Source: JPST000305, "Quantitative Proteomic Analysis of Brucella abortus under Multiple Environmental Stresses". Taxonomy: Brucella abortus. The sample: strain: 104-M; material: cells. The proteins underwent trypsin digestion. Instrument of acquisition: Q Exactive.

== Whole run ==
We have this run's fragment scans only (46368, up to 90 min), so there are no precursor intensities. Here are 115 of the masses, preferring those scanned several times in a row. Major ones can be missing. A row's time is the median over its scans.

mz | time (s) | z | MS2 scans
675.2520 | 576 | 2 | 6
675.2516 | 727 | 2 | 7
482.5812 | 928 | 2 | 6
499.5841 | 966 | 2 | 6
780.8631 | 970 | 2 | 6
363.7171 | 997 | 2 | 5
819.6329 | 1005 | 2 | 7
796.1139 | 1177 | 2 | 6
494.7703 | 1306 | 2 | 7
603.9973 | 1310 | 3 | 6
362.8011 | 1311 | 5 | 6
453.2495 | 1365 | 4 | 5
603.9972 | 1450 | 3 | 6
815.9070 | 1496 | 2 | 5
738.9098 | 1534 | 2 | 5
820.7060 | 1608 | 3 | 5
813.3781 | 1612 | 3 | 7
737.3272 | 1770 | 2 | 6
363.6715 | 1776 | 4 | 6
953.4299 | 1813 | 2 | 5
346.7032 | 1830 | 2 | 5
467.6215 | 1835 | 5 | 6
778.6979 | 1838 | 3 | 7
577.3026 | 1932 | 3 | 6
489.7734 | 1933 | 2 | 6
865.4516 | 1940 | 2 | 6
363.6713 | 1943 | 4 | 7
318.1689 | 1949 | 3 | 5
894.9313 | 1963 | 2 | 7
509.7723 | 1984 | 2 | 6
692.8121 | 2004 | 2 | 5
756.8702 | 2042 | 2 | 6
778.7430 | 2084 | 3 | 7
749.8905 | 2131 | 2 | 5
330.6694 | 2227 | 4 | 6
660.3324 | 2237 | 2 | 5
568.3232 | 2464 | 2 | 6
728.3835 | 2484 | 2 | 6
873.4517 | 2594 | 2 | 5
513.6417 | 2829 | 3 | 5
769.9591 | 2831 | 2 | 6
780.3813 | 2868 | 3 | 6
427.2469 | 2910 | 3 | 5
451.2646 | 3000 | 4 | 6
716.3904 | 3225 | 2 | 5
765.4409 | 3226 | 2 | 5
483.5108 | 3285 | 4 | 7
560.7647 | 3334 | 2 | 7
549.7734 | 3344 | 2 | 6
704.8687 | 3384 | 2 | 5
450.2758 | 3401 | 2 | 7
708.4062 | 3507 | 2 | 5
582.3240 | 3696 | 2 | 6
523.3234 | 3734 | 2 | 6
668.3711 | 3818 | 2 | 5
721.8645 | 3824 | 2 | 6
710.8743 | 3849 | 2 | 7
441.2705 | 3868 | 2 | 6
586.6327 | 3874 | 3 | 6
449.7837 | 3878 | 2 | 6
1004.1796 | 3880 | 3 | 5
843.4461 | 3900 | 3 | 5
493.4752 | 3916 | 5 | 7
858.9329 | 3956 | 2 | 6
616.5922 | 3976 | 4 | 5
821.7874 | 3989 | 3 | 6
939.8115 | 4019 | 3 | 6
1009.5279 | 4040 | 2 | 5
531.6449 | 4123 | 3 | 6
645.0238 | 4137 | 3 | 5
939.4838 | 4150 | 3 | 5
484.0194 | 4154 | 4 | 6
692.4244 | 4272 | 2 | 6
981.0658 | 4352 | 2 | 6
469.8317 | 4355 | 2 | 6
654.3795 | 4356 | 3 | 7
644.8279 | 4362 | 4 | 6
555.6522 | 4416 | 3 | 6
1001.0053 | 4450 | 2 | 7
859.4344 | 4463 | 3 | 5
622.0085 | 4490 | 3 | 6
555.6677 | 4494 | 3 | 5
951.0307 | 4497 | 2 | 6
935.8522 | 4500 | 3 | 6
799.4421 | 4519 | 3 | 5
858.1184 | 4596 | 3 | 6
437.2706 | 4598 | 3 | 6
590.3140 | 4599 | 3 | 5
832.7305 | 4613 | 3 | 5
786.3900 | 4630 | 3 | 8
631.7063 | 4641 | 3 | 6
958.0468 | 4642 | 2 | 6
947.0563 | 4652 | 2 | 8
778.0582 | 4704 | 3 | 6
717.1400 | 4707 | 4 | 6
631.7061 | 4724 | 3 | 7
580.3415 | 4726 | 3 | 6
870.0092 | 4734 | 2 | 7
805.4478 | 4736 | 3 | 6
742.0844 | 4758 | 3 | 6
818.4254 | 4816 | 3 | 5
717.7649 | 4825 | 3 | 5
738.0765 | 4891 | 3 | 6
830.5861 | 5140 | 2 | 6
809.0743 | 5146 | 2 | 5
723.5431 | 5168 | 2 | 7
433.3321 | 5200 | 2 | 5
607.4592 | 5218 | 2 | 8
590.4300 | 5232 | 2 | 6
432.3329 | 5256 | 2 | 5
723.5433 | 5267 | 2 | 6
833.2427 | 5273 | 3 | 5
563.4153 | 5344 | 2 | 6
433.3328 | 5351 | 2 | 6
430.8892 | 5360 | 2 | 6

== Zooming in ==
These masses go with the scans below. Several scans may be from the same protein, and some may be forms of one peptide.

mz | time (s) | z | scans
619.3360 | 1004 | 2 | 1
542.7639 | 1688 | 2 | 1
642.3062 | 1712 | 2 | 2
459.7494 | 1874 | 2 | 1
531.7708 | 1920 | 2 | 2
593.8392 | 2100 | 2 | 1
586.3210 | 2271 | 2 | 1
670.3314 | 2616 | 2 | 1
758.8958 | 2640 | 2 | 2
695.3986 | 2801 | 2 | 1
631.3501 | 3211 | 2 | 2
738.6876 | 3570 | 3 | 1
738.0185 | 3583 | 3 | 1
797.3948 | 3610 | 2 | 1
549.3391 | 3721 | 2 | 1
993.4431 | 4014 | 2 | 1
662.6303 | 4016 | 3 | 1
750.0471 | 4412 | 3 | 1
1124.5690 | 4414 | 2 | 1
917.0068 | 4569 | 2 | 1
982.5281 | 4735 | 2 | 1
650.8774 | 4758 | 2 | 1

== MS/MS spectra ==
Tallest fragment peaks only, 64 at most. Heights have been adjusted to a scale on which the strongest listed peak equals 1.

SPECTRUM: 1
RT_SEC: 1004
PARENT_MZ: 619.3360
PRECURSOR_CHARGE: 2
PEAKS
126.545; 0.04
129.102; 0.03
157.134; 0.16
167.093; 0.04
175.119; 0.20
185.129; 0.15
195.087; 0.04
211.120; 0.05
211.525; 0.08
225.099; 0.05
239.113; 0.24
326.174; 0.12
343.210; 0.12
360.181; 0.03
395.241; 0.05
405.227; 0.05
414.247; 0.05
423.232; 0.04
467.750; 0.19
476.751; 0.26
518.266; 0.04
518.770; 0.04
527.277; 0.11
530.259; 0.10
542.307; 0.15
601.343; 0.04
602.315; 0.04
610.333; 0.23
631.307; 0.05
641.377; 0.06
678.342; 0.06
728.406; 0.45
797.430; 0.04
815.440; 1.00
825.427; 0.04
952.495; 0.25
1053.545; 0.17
Rank 1: ALTHSSVQAPAR
Probability correct: 0.99
Marked peaks:
- y1, 175.12
- y3, 343.21
- y4, 414.25
- y5, 542.31
- y6, 641.38
- y7, 728.41
- y8, 815.44
- y9, 952.50
- y9(2+), 476.75
- y10, 1053.55
- y10(2+), 527.28
- b2, 185.13
- b4, 423.23
- y8-H2O, 797.43
- y9-H2O(2+), 467.75
- y10-H2O(2+), 518.27
- y10-NH3(2+), 518.77
- b4-H2O, 405.23
- a2, 157.13
- a4, 395.24
- parent-H2O(2+), 610.33
- internal TH-CO, 211.12
- internal HS, 225.10
- internal TH, 239.11

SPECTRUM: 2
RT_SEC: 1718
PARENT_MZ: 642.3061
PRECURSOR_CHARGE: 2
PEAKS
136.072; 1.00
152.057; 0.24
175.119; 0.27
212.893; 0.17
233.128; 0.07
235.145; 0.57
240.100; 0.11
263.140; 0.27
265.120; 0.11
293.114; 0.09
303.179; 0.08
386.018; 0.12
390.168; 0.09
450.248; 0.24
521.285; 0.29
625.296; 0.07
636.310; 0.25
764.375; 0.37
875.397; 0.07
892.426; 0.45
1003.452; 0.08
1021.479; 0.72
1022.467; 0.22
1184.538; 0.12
Rank 1: VYEQQDAFQR
Probability correct: 0.99
Marked peaks:
- y1, 175.12
- y2, 303.18
- y3, 450.25
- y4, 521.29
- y5, 636.31
- y6, 764.38
- y7, 892.43
- y8, 1021.48
- y9, 1184.54
- b2, 263.14
- y7-NH3, 875.40
- a2, 235.15
- internal YE-CO, 265.12
- internal YE, 293.11

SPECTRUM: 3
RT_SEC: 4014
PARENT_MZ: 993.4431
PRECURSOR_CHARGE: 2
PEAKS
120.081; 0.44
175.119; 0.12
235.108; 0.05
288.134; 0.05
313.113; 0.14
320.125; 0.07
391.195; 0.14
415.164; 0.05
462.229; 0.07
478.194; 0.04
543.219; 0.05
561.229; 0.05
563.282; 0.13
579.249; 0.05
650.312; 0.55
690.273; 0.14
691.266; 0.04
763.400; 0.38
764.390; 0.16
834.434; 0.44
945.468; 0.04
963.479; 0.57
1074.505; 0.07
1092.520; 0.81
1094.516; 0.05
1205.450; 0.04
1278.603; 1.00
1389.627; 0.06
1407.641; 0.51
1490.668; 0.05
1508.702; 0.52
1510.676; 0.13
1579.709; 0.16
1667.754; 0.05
Rank 1: GDFSATEWEEALSTASER
Probability correct: 0.99
Marked peaks:
- y1, 175.12
- y3, 391.20
- y4, 462.23
- y5, 563.28
- y6, 650.31
- y7, 763.40
- y8, 834.43
- y9, 963.48
- y10, 1092.52
- y11, 1278.60
- y12, 1407.64
- y13, 1508.70
- b3, 320.13
- b5, 478.19
- b6, 579.25
- y9-H2O, 945.47
- y10-H2O, 1074.51
- y12-H2O, 1389.63
- y13-H2O, 1490.67
- b6-H2O, 561.23
- b7-H2O, 690.27
- internal FS, 235.11
- F immonium, 120.08

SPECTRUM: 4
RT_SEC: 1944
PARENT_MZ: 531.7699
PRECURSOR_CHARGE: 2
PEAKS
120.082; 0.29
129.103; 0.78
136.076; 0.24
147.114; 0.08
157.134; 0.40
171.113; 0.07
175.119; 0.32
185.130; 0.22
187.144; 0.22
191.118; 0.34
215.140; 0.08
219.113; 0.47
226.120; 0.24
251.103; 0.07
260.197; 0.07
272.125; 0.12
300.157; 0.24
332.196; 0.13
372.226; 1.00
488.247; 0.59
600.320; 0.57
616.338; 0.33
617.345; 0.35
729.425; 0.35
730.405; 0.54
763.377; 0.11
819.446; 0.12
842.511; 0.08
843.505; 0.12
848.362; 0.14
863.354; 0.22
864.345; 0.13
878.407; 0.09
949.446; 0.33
Rank 1: IADYPMPQK
Probability correct: 0.99
Marked peaks:
- y1, 147.11
- y3, 372.23
- y5, 600.32
- y6, 763.38
- y7, 878.41
- y8, 949.45
- b2, 185.13
- b3, 300.16
- y1-H2O, 129.10
- a2, 157.13
- Y immonium, 136.08

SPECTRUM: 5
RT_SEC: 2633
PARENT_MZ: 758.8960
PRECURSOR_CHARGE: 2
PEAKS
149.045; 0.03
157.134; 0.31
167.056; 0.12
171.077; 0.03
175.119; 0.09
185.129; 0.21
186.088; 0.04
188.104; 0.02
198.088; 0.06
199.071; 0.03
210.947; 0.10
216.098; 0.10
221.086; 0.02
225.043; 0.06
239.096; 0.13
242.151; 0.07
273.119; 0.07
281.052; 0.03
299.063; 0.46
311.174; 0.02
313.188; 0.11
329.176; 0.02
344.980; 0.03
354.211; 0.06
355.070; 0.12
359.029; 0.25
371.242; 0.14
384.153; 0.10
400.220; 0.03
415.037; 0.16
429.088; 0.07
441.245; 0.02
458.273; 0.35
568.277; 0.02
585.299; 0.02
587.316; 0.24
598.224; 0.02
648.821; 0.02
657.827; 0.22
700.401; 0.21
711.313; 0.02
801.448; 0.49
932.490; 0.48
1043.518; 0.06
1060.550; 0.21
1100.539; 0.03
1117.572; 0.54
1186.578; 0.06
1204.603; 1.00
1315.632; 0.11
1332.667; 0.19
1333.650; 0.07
Rank 1: ALQSGQMTLESPVR
Probability correct: 0.99
Marked peaks:
- y1, 175.12
- y3, 371.24
- y4, 458.27
- y5, 587.32
- y6, 700.40
- y7, 801.45
- y8, 932.49
- y9, 1060.55
- y10, 1117.57
- y11, 1204.60
- y12, 1332.67
- b2, 185.13
- b3, 313.19
- b4, 400.22
- b6, 585.30
- y3-NH3, 354.21
- y4-NH3, 441.25
- y9-NH3, 1043.52
- y10-NH3, 1100.54
- y12-NH3, 1315.63
- y12-H2O(2+), 657.83
- b6-NH3, 568.28
- a2, 157.13
- internal GQ, 186.09
- internal QS-CO, 188.10
- internal QS-H2O, 198.09
- internal QS, 216.10
- internal LQ, 242.15
- internal QSG, 273.12

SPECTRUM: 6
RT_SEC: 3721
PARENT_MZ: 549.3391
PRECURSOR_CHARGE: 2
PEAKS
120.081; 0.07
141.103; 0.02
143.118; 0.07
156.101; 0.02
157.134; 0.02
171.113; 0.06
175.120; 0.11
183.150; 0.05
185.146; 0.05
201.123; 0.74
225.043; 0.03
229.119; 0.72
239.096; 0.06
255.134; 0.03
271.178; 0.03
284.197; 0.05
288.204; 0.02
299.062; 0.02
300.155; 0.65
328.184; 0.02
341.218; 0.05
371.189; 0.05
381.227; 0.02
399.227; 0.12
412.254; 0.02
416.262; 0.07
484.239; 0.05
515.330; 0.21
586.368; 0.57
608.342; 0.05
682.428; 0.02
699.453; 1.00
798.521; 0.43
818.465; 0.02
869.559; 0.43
Rank 1: DLAVLAVQLR
Probability correct: 0.99
Marked peaks:
- y1, 175.12
- y2, 288.20
- y3, 416.26
- y4, 515.33
- y5, 586.37
- y6, 699.45
- y7, 798.52
- y8, 869.56
- b2, 229.12
- b3, 300.16
- b4, 399.23
- y2-NH3, 271.18
- y6-NH3, 682.43
- a2, 201.12
- internal AV-CO, 143.12
- internal AV, 171.11
- internal LAV, 284.20
- internal VQL, 341.22
- internal LAVQ, 412.25

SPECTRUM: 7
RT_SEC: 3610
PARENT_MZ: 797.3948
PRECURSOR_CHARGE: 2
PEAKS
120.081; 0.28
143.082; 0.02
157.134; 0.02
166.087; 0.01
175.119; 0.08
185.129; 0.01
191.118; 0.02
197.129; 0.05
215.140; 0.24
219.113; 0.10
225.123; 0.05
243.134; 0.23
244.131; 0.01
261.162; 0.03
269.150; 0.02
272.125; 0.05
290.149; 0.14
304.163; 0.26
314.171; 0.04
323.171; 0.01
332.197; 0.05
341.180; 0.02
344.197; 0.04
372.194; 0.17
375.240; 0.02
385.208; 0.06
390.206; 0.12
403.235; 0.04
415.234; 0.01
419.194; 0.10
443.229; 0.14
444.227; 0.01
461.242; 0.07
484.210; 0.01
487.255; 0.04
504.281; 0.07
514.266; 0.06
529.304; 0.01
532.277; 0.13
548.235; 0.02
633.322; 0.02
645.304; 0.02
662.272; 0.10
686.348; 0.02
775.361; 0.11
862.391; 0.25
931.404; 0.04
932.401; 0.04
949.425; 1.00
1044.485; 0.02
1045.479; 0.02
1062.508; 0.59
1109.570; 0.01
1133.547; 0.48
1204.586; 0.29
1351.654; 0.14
Rank 1: ELFAAISSLNEDER
Probability correct: 0.99
Marked peaks:
- y1, 175.12
- y2, 304.16
- y3, 419.19
- y4, 548.24
- y5, 662.27
- y6, 775.36
- y7, 862.39
- y8, 949.43
- y9, 1062.51
- y10, 1133.55
- y11, 1204.59
- y12, 1351.65
- b2, 243.13
- b3, 390.21
- b4, 461.24
- b5, 532.28
- y8-H2O, 931.40
- y8-NH3, 932.40
- y9-H2O, 1044.49
- y9-NH3, 1045.48
- b2-H2O, 225.12
- b3-H2O, 372.19
- b4-H2O, 443.23
- b5-H2O, 514.27
- a2, 215.14
- a5, 504.28
- internal AA, 143.08
- internal AI-CO, 157.13
- internal AI, 185.13
- internal FA-CO, 191.12
- internal FA, 219.11
- internal LF, 261.16
- internal FAA, 290.15
- internal LFA, 332.20
- internal LFAA, 403.24
- F immonium, 120.08

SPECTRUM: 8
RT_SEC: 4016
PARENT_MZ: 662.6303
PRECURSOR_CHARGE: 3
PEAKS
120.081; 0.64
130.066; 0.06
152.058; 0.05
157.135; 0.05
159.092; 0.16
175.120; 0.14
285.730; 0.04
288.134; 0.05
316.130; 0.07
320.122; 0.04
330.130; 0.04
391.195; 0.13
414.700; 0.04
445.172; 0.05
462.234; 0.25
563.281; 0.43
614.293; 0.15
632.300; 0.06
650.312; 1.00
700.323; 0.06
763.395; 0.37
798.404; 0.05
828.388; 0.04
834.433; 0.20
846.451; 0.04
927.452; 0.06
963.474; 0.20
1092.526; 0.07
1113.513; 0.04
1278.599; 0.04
Same neutral mass as scan 3, in a different charge state and at about the same time. Shared peaks include scan 3's y4, y5, y6, y7, y8, y9, y10 and y11.
Rank 1: GDFSATEWEEALSTASER
Probability correct: 0.99
Marked peaks:
- y1, 175.12
- y3, 391.20
- y4, 462.23
- y5, 563.28
- y6, 650.31
- y7, 763.40
- y8, 834.43
- y9, 963.47
- y10, 1092.53
- y11, 1278.60
- b3, 320.12
- y6-H2O, 632.30
- internal EW-CO, 288.13
- internal EW, 316.13
- internal EEA, 330.13
- internal EWE, 445.17
- F immonium, 120.08
- W immonium, 159.09

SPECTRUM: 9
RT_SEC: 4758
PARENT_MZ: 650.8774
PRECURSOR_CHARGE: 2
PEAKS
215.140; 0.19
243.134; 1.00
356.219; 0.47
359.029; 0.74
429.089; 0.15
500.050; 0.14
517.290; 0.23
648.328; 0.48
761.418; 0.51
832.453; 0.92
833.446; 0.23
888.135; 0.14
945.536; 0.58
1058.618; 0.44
Rank 1: IELLALMWVGR
Probability correct: 0.99
Marked peaks:
- y4, 517.29
- y5, 648.33
- y6, 761.42
- y7, 832.45
- y8, 945.54
- y9, 1058.62
- b2, 243.13
- b3, 356.22
- a2, 215.14

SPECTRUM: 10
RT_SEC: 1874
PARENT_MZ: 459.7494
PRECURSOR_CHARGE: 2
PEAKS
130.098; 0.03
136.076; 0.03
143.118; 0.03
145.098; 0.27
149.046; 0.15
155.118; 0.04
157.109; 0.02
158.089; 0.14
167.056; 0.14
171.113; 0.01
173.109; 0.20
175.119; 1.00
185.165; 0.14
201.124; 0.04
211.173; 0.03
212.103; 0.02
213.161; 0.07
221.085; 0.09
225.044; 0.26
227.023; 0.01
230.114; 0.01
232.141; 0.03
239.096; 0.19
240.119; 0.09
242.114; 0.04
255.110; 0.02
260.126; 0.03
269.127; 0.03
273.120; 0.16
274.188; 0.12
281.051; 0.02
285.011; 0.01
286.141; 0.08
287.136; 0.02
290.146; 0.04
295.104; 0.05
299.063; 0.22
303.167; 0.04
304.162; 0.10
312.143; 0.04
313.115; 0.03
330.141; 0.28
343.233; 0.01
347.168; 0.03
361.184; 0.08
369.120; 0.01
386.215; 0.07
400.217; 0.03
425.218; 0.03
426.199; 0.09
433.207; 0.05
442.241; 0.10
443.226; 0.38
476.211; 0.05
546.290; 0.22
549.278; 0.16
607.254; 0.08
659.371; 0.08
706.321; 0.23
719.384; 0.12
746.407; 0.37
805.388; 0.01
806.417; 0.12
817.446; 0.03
Rank 1: TASILEER
Probability correct: 0.99
Marked peaks:
- y1, 175.12
- y2, 304.16
- y3, 433.21
- y4, 546.29
- y5, 659.37
- y6, 746.41
- y7, 817.45
- b3, 260.13
- y1-H2O, 157.11
- y2-NH3, 287.14
- y7-H2O(2+), 400.22
- b3-H2O, 242.11
- a2, 145.10

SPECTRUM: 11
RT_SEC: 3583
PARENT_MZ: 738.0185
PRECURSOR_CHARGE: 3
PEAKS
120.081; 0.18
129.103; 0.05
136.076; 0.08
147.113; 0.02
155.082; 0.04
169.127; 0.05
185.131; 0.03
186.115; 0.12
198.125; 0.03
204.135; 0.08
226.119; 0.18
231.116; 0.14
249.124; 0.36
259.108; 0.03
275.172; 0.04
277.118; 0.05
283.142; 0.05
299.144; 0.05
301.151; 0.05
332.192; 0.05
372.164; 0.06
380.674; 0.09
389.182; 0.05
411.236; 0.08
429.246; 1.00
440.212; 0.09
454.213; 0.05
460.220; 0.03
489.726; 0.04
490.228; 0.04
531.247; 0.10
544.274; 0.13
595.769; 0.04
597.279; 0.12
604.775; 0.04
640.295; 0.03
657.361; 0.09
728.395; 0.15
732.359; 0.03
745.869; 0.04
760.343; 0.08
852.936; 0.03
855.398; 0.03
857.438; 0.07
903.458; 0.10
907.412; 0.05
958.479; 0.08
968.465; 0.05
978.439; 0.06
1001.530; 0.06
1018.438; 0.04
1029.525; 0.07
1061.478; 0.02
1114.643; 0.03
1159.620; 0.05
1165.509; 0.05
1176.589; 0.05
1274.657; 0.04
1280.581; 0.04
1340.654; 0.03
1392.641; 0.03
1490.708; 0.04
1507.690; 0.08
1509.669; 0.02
Rank 1: EFPQYAHYFATEAIDPGAGK
Probability correct: 0.99
Marked peaks:
- y1, 147.11
- y2, 204.14
- y3, 275.17
- y4, 332.19
- y5, 429.25
- y6, 544.27
- y7, 657.36
- y8, 728.40
- y9, 857.44
- y10, 958.48
- y11, 1029.53
- y12, 1176.59
- y18(2+), 968.47
- b2, 277.12
- y1-H2O, 129.10
- b2-H2O, 259.11
- b8-H2O, 1018.44
- b9-H2O, 1165.51
- a2, 249.12
- internal PG, 155.08
- internal AI, 185.13
- internal PQ-CO, 198.13
- internal PQ, 226.12
- internal PGAG, 283.14
- internal YAH, 372.16
- internal PQY, 389.18
- internal PQYA, 460.22
- internal PQYAH, 597.28
- internal PQYAHY, 760.34
- F immonium, 120.08
- Y immonium, 136.08

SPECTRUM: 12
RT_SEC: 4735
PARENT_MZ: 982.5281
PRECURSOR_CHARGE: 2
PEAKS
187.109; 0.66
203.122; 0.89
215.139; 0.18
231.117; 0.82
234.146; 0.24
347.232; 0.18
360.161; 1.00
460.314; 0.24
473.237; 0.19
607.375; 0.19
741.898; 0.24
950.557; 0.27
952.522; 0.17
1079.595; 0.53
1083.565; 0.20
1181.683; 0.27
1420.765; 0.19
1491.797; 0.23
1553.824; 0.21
Rank 1: MVELANNIETLEFIISK
Probability correct: 0.99
Marked peaks:
- y2, 234.15
- y3, 347.23
- y4, 460.31
- y5, 607.38
- y8, 950.56
- y9, 1079.60
- y12, 1420.77
- y13, 1491.80
- b2, 231.12
- b3, 360.16
- b4, 473.24
- a2, 203.12
- internal TL, 215.14

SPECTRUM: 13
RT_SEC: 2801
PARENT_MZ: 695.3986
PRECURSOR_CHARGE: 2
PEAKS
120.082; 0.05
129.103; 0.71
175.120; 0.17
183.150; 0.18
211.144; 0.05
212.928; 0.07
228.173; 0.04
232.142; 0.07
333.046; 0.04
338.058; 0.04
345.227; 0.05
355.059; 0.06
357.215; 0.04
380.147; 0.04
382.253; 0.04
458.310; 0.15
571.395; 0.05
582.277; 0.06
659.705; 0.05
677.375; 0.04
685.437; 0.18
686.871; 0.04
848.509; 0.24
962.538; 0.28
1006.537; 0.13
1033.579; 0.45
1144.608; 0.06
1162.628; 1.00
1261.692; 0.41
Rank 1: KVEANYNILLGR
Probability correct: 0.99
Marked peaks:
- y1, 175.12
- y2, 232.14
- y3, 345.23
- y4, 458.31
- y5, 571.40
- y6, 685.44
- y7, 848.51
- y8, 962.54
- y9, 1033.58
- y10, 1162.63
- y11, 1261.69
- b2, 228.17
- b3, 357.22
- y10-H2O, 1144.61
- b2-NH3, 211.14

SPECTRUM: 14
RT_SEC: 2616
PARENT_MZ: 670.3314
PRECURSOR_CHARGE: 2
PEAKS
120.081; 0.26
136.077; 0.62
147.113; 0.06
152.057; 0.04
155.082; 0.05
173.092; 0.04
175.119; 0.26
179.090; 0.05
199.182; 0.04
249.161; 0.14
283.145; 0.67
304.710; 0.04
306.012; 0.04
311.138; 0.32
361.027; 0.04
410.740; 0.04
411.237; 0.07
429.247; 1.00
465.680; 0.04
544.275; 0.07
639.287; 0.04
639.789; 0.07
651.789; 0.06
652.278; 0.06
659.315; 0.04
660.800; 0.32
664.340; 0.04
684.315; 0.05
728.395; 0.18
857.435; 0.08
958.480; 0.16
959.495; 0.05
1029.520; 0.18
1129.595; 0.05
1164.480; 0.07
Compared with scan 11, the neutral mass is about 872.39 Da lighter. Recurring here: scan 11's y1, y5, y6, y8, y9, y10 and y11.
Rank 1: YFATEAIDPGAGK
Probability correct: 0.99
Marked peaks:
- y1, 147.11
- y5, 429.25
- y6, 544.28
- y8, 728.40
- y9, 857.44
- y10, 958.48
- y11, 1029.52
- b2, 311.14
- a2, 283.15
- internal PG, 155.08
- internal AT, 173.09
- F immonium, 120.08
- Y immonium, 136.08

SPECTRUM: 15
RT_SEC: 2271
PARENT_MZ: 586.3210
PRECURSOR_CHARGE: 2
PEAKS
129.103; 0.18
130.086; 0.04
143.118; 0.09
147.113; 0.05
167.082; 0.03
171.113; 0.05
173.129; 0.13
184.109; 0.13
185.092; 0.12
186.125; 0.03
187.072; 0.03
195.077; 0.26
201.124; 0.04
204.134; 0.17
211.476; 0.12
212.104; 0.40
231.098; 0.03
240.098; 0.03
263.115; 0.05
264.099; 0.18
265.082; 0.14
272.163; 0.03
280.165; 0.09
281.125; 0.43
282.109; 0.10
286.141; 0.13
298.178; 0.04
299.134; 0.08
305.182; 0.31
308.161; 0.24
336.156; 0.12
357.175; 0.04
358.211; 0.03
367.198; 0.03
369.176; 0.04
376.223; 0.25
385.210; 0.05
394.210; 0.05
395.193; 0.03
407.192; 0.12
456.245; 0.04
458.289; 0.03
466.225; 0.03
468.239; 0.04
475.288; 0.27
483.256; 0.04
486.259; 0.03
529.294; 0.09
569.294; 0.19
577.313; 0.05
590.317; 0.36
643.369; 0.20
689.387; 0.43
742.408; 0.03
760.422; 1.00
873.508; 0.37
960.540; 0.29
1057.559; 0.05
Rank 1: NPSIAVDVATGK
Probability correct: 0.99
Marked peaks:
- y1, 147.11
- y2, 204.13
- y3, 305.18
- y4, 376.22
- y5, 475.29
- y6, 590.32
- y7, 689.39
- y8, 760.42
- y9, 873.51
- y10, 960.54
- y11(2+), 529.29
- b2, 212.10
- b3, 299.13
- b5, 483.26
- y1-H2O, 129.10
- y1-NH3, 130.09
- y2-H2O, 186.13
- y4-H2O, 358.21
- y8-H2O, 742.41
- b2-NH3, 195.08
- b3-H2O, 281.13
- b3-NH3, 282.11
- b4-H2O, 394.21
- b4-NH3, 395.19
- b5-NH3, 466.23
- a2, 184.11
- parent-H2O(2+), 577.31
- internal AV-CO, 143.12
- internal PS-H2O, 167.08
- internal AV, 171.11
- internal SI-CO, 173.13
- internal PS, 185.09
- internal SI, 201.12
- internal SIA, 272.16
- internal PSI-H2O, 280.17
- internal AVD, 286.14
- internal PSI, 298.18
- internal AVDV, 385.21

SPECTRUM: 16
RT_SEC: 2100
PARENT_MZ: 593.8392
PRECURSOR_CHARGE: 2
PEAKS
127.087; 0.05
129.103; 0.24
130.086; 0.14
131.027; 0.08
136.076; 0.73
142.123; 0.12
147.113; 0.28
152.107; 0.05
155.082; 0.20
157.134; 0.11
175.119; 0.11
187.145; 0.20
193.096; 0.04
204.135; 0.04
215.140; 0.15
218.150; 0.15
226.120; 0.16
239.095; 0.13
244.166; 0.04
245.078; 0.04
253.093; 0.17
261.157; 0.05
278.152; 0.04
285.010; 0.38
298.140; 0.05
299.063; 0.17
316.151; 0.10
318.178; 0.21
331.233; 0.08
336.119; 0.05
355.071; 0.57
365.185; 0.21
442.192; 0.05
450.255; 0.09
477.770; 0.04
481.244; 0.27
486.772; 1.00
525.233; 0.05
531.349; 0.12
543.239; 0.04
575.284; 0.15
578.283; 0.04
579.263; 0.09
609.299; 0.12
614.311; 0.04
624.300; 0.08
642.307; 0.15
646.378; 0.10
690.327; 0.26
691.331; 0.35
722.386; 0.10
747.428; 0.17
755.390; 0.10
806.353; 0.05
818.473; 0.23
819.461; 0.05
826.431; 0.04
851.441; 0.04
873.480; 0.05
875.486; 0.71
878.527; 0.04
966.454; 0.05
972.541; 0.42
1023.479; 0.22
Rank 1: LTPGATDTVLAK
Probability correct: 0.99
Marked peaks:
- y1, 147.11
- y2, 218.15
- y3, 331.23
- y5, 531.35
- y6, 646.38
- y7, 747.43
- y8, 818.47
- y9, 875.49
- y10, 972.54
- y10(2+), 486.77
- b2, 215.14
- y1-H2O, 129.10
- y1-NH3, 130.09
- y10-H2O(2+), 477.77
- a2, 187.15
- internal PGA, 226.12
- internal DTV-H2O, 298.14
- internal DTV, 316.15
- internal PGATD, 442.19
- internal PGATDT, 543.24

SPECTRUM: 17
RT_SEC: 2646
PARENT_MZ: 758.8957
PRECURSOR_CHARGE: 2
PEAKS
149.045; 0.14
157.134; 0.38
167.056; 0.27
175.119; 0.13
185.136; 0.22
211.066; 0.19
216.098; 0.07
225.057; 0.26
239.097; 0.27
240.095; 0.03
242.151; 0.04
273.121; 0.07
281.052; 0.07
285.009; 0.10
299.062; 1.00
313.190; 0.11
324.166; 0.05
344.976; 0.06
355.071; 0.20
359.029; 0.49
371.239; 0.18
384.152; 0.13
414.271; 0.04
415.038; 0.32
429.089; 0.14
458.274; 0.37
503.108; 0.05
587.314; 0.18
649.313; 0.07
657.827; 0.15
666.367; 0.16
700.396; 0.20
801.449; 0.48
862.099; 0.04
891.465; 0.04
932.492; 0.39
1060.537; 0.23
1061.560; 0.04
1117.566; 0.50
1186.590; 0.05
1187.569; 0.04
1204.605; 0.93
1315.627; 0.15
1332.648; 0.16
Same precursor as scan 5 and at about the same time. Recurring here: scan 5's y5, y6, y7, y8, y9, y10, y11 and y12.
Rank 1: ALQSGQMTLESPVR
Probability correct: 0.99
Marked peaks:
- y1, 175.12
- y3, 371.24
- y4, 458.27
- y5, 587.31
- y6, 700.40
- y7, 801.45
- y8, 932.49
- y9, 1060.54
- y10, 1117.57
- y11, 1204.61
- y12, 1332.65
- b3, 313.19
- y11-H2O, 1186.59
- y11-NH3, 1187.57
- y12-NH3, 1315.63
- y12-H2O(2+), 657.83
- a2, 157.13
- internal QS, 216.10
- internal LQ, 242.15
- internal QSG, 273.12

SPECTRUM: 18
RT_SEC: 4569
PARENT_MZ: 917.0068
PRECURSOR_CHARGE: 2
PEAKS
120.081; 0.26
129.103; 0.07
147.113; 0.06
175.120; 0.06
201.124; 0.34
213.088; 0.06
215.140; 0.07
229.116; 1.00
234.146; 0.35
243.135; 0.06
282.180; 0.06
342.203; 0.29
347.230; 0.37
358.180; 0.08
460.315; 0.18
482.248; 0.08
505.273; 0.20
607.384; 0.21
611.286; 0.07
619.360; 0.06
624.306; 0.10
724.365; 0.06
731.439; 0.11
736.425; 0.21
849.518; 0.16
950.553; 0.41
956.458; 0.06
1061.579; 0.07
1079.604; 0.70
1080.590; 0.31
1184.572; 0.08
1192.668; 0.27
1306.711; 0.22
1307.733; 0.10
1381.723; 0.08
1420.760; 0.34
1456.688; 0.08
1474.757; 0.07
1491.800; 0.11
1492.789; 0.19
Relative to scan 12, this peptide measures about 131.04 Da lighter. Shared peaks include scan 12's y2, y3, y4, y5, y8, y9, y12 and y13. Moved by the same mass: that scan's b3 to 229.12 (b2 here), b4 to 342.20 (b3 here).
Rank 1: VELANNIETLEFIISK
Probability correct: 0.99
Marked peaks:
- y1, 147.11
- y2, 234.15
- y3, 347.23
- y4, 460.32
- y5, 607.38
- y6, 736.43
- y7, 849.52
- y8, 950.55
- y9, 1079.60
- y10, 1192.67
- y11, 1306.71
- y12, 1420.76
- y13, 1491.80
- b2, 229.12
- b3, 342.20
- y1-H2O, 129.10
- y9-H2O, 1061.58
- y13-NH3, 1474.76
- b6-NH3, 624.31
- a2, 201.12
- internal TL, 215.14
- internal EL, 243.14
- F immonium, 120.08

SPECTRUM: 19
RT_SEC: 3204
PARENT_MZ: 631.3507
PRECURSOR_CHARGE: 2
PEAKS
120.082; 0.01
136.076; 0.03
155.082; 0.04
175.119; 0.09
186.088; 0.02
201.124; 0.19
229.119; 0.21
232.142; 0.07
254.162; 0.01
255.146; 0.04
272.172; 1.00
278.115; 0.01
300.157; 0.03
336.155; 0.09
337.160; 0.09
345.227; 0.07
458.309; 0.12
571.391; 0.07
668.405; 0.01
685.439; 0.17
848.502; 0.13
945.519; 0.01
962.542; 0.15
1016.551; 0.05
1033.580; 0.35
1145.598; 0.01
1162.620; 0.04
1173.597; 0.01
Compared with scan 13, the neutral mass is about 128.10 Da lighter. Shared peaks include that scan's y3, y4, y5, y6, y7, y8, y9 and y10. Moved by the same mass: scan 13's b3 to 229.12 (b2 here).
Rank 1: VEANYNILLGR
Probability correct: 0.99
Marked peaks:
- y1, 175.12
- y2, 232.14
- y3, 345.23
- y4, 458.31
- y5, 571.39
- y6, 685.44
- y7, 848.50
- y8, 962.54
- y9, 1033.58
- y10, 1162.62
- b2, 229.12
- b3, 300.16
- y6-NH3, 668.41
- y8-NH3, 945.52
- y9-NH3, 1016.55
- y10-NH3, 1145.60
- a2, 201.12
- internal AN, 186.09
- internal NY, 278.12
- Y immonium, 136.08

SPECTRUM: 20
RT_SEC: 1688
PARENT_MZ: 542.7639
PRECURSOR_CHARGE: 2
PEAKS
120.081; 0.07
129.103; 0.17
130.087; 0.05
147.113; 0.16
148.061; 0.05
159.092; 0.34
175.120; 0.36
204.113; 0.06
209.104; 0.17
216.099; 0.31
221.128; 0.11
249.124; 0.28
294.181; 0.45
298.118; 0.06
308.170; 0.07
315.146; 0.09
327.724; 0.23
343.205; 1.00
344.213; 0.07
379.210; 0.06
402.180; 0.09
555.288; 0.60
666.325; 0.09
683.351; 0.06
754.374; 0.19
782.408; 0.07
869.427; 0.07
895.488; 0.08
Rank 1: TNWQPDPAR
Probability correct: 0.99
Marked peaks:
- y1, 175.12
- y3, 343.21
- y5, 555.29
- y6, 683.35
- y7, 869.43
- b2, 216.10
- b3, 402.18
- y6-NH3, 666.33
- internal WQ, 315.15
- W immonium, 159.09

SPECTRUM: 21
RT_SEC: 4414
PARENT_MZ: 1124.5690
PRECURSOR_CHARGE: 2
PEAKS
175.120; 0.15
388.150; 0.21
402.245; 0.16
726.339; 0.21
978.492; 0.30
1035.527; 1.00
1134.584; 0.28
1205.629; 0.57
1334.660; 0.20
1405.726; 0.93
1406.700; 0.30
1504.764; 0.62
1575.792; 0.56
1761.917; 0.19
Rank 1: SANDVSVAVAEAVGGTEAAFVQR
Probability correct: 0.99
Marked peaks:
- y1, 175.12
- y3, 402.25
- y9, 978.49
- y10, 1035.53
- y11, 1134.58
- y12, 1205.63
- y13, 1334.66
- y14, 1405.73
- y15, 1504.76
- y16, 1575.79
- y18, 1761.92
- b4, 388.15
- b8-H2O, 726.34

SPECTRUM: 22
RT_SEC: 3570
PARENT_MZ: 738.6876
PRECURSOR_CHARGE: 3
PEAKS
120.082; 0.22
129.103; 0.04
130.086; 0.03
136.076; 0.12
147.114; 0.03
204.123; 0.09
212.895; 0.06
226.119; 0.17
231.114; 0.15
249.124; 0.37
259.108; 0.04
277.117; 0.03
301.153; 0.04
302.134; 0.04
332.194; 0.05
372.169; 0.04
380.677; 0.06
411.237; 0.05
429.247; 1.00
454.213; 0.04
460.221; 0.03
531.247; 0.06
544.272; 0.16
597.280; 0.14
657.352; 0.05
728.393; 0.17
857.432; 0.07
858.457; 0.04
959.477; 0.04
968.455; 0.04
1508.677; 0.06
Rank 1: EFPQYAHYFATEAIDPGAGK as its M+2 isotope
Probability correct: 0.90
Marked peaks:
- y1, 147.11
- y4, 332.19
- y5, 429.25
- y6, 544.27
- y7, 657.35
- y8, 728.39
- y9, 857.43
- y18(2+), 968.46
- b2, 277.12
- y1-H2O, 129.10
- y1-NH3, 130.09
- y18-H2O(2+), 959.48
- b2-H2O, 259.11
- a2, 249.12
- internal PQ, 226.12
- internal ATE, 302.13
- internal YAH, 372.17
- internal PQYA, 460.22
- internal PQYAH, 597.28
- F immonium, 120.08
- Y immonium, 136.08

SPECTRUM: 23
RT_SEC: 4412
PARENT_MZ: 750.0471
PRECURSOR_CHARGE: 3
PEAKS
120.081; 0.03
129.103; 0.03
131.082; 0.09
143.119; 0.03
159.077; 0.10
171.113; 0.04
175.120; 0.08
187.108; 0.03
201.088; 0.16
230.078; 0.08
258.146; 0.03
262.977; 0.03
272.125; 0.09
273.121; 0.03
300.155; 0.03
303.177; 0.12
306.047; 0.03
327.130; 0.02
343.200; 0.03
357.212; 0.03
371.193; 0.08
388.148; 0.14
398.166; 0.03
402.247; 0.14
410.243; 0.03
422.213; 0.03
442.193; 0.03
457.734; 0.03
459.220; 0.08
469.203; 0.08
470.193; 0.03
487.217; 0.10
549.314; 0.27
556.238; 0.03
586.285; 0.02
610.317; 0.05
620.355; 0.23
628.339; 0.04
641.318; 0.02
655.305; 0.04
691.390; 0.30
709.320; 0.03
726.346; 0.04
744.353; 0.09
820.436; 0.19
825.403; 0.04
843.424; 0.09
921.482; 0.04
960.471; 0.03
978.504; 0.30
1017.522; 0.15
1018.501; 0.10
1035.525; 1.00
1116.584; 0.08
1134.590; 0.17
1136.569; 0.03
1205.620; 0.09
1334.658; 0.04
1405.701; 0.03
Same neutral mass as scan 21, in a different charge state and at about the same time. The peaks in common include that scan's y1, y3, y9, y10, y11, y12, y13 and y14.
Rank 1: SANDVSVAVAEAVGGTEAAFVQR
Probability correct: 0.99
Marked peaks:
- y1, 175.12
- y2, 303.18
- y3, 402.25
- y4, 549.31
- y5, 620.36
- y6, 691.39
- y7, 820.44
- y8, 921.48
- y9, 978.50
- y10, 1035.53
- y11, 1134.59
- y12, 1205.62
- y13, 1334.66
- y14, 1405.70
- b2, 159.08
- b3, 273.12
- b4, 388.15
- b5, 487.22
- b8, 744.35
- b9, 843.42
- y10-H2O, 1017.52
- y10-NH3, 1018.50
- y11-H2O, 1116.58
- b5-H2O, 469.20
- b5-NH3, 470.19
- b6-H2O, 556.24
- b7-H2O, 655.31
- b8-H2O, 726.35
- b9-H2O, 825.40
- a2, 131.08
- a5, 459.22
- internal VA-CO, 143.12
- internal VA, 171.11
- internal VS, 187.11
- internal AE, 201.09
- internal ND, 230.08
- internal SVA, 258.15
- internal AEA, 272.13
- internal VAE, 300.16
- internal VSVA, 357.21
- internal AVAE, 371.19
- F immonium, 120.08

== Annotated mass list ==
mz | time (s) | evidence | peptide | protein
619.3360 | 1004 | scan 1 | ALTHSSVQAPAR | rnc
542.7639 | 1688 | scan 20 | TNWQPDPAR | entB
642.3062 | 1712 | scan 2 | VYEQQDAFQR | D-alanyl-D-alanine carboxypeptidase (Q57AM1)
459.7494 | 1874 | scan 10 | TASILEER | rnc
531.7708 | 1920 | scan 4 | IADYPMPQK | entB
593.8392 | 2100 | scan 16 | LTPGATDTVLAK | entB
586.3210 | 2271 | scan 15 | NPSIAVDVATGK | D-alanyl-D-alanine carboxypeptidase (Q57AM1)
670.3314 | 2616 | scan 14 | YFATEAIDPGAGK | D-alanyl-D-alanine carboxypeptidase (Q57AM1)
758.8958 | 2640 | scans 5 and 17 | ALQSGQMTLESPVR | D-alanyl-D-alanine carboxypeptidase (Q57AM1)
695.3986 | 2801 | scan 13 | KVEANYNILLGR | D-alanyl-D-alanine carboxypeptidase (Q57AM1)
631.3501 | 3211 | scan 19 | VEANYNILLGR | D-alanyl-D-alanine carboxypeptidase (Q57AM1)
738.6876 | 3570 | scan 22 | EFPQYAHYFATEAIDPGAGK as its M+2 isotope | D-alanyl-D-alanine carboxypeptidase (Q57AM1)
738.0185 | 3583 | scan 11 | EFPQYAHYFATEAIDPGAGK | D-alanyl-D-alanine carboxypeptidase (Q57AM1)
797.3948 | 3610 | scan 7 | ELFAAISSLNEDER | DUF3775 domain-containing protein (Q578G1)
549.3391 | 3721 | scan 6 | DLAVLAVQLR | D-alanyl-D-alanine carboxypeptidase (Q57AM1)
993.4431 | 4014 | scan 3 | GDFSATEWEEALSTASER | DUF3775 domain-containing protein (Q578G1)
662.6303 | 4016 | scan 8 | GDFSATEWEEALSTASER | DUF3775 domain-containing protein (Q578G1)
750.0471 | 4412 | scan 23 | SANDVSVAVAEAVGGTEAAFVQR | D-alanyl-D-alanine carboxypeptidase (Q57AM1)
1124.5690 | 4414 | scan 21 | SANDVSVAVAEAVGGTEAAFVQR | D-alanyl-D-alanine carboxypeptidase (Q57AM1)
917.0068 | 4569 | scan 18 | VELANNIETLEFIISK | DUF3775 domain-containing protein (Q578G1)
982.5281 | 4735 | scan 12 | MVELANNIETLEFIISK | DUF3775 domain-containing protein (Q578G1)
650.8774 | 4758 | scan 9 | IELLALMWVGR | DUF3775 domain-containing protein (Q578G1)

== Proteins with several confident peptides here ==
- Scans 1 and 10: 2 peptides of Ribonuclease 3 (rnc, Q57E81). These scans cover residues 18-25 and 39-50 of its 245 residues.
- Scans 2, 5, 6, 11, 13, 14, 15, 17, 19, 21, 22 and 23: 9 peptides of D-alanyl-D-alanine carboxypeptidase (BruAb1_2011, Q57AM1). These scans cover residues 26-47, 65-78, 112-134, 166-175 and 177-208 of its 371 residues.
- Scans 3, 7, 8, 9, 12 and 18: 5 peptides of DUF3775 domain-containing protein (BruAb2_0556, Q578G1). These scans cover residues 41-57 and 96-138 of its 174 residues.
- Scans 4, 16 and 20: 3 peptides of isochorismatase (entB, F8WJU5). These scans cover residues 6-14, 22-30 and 113-124 of its 290 residues.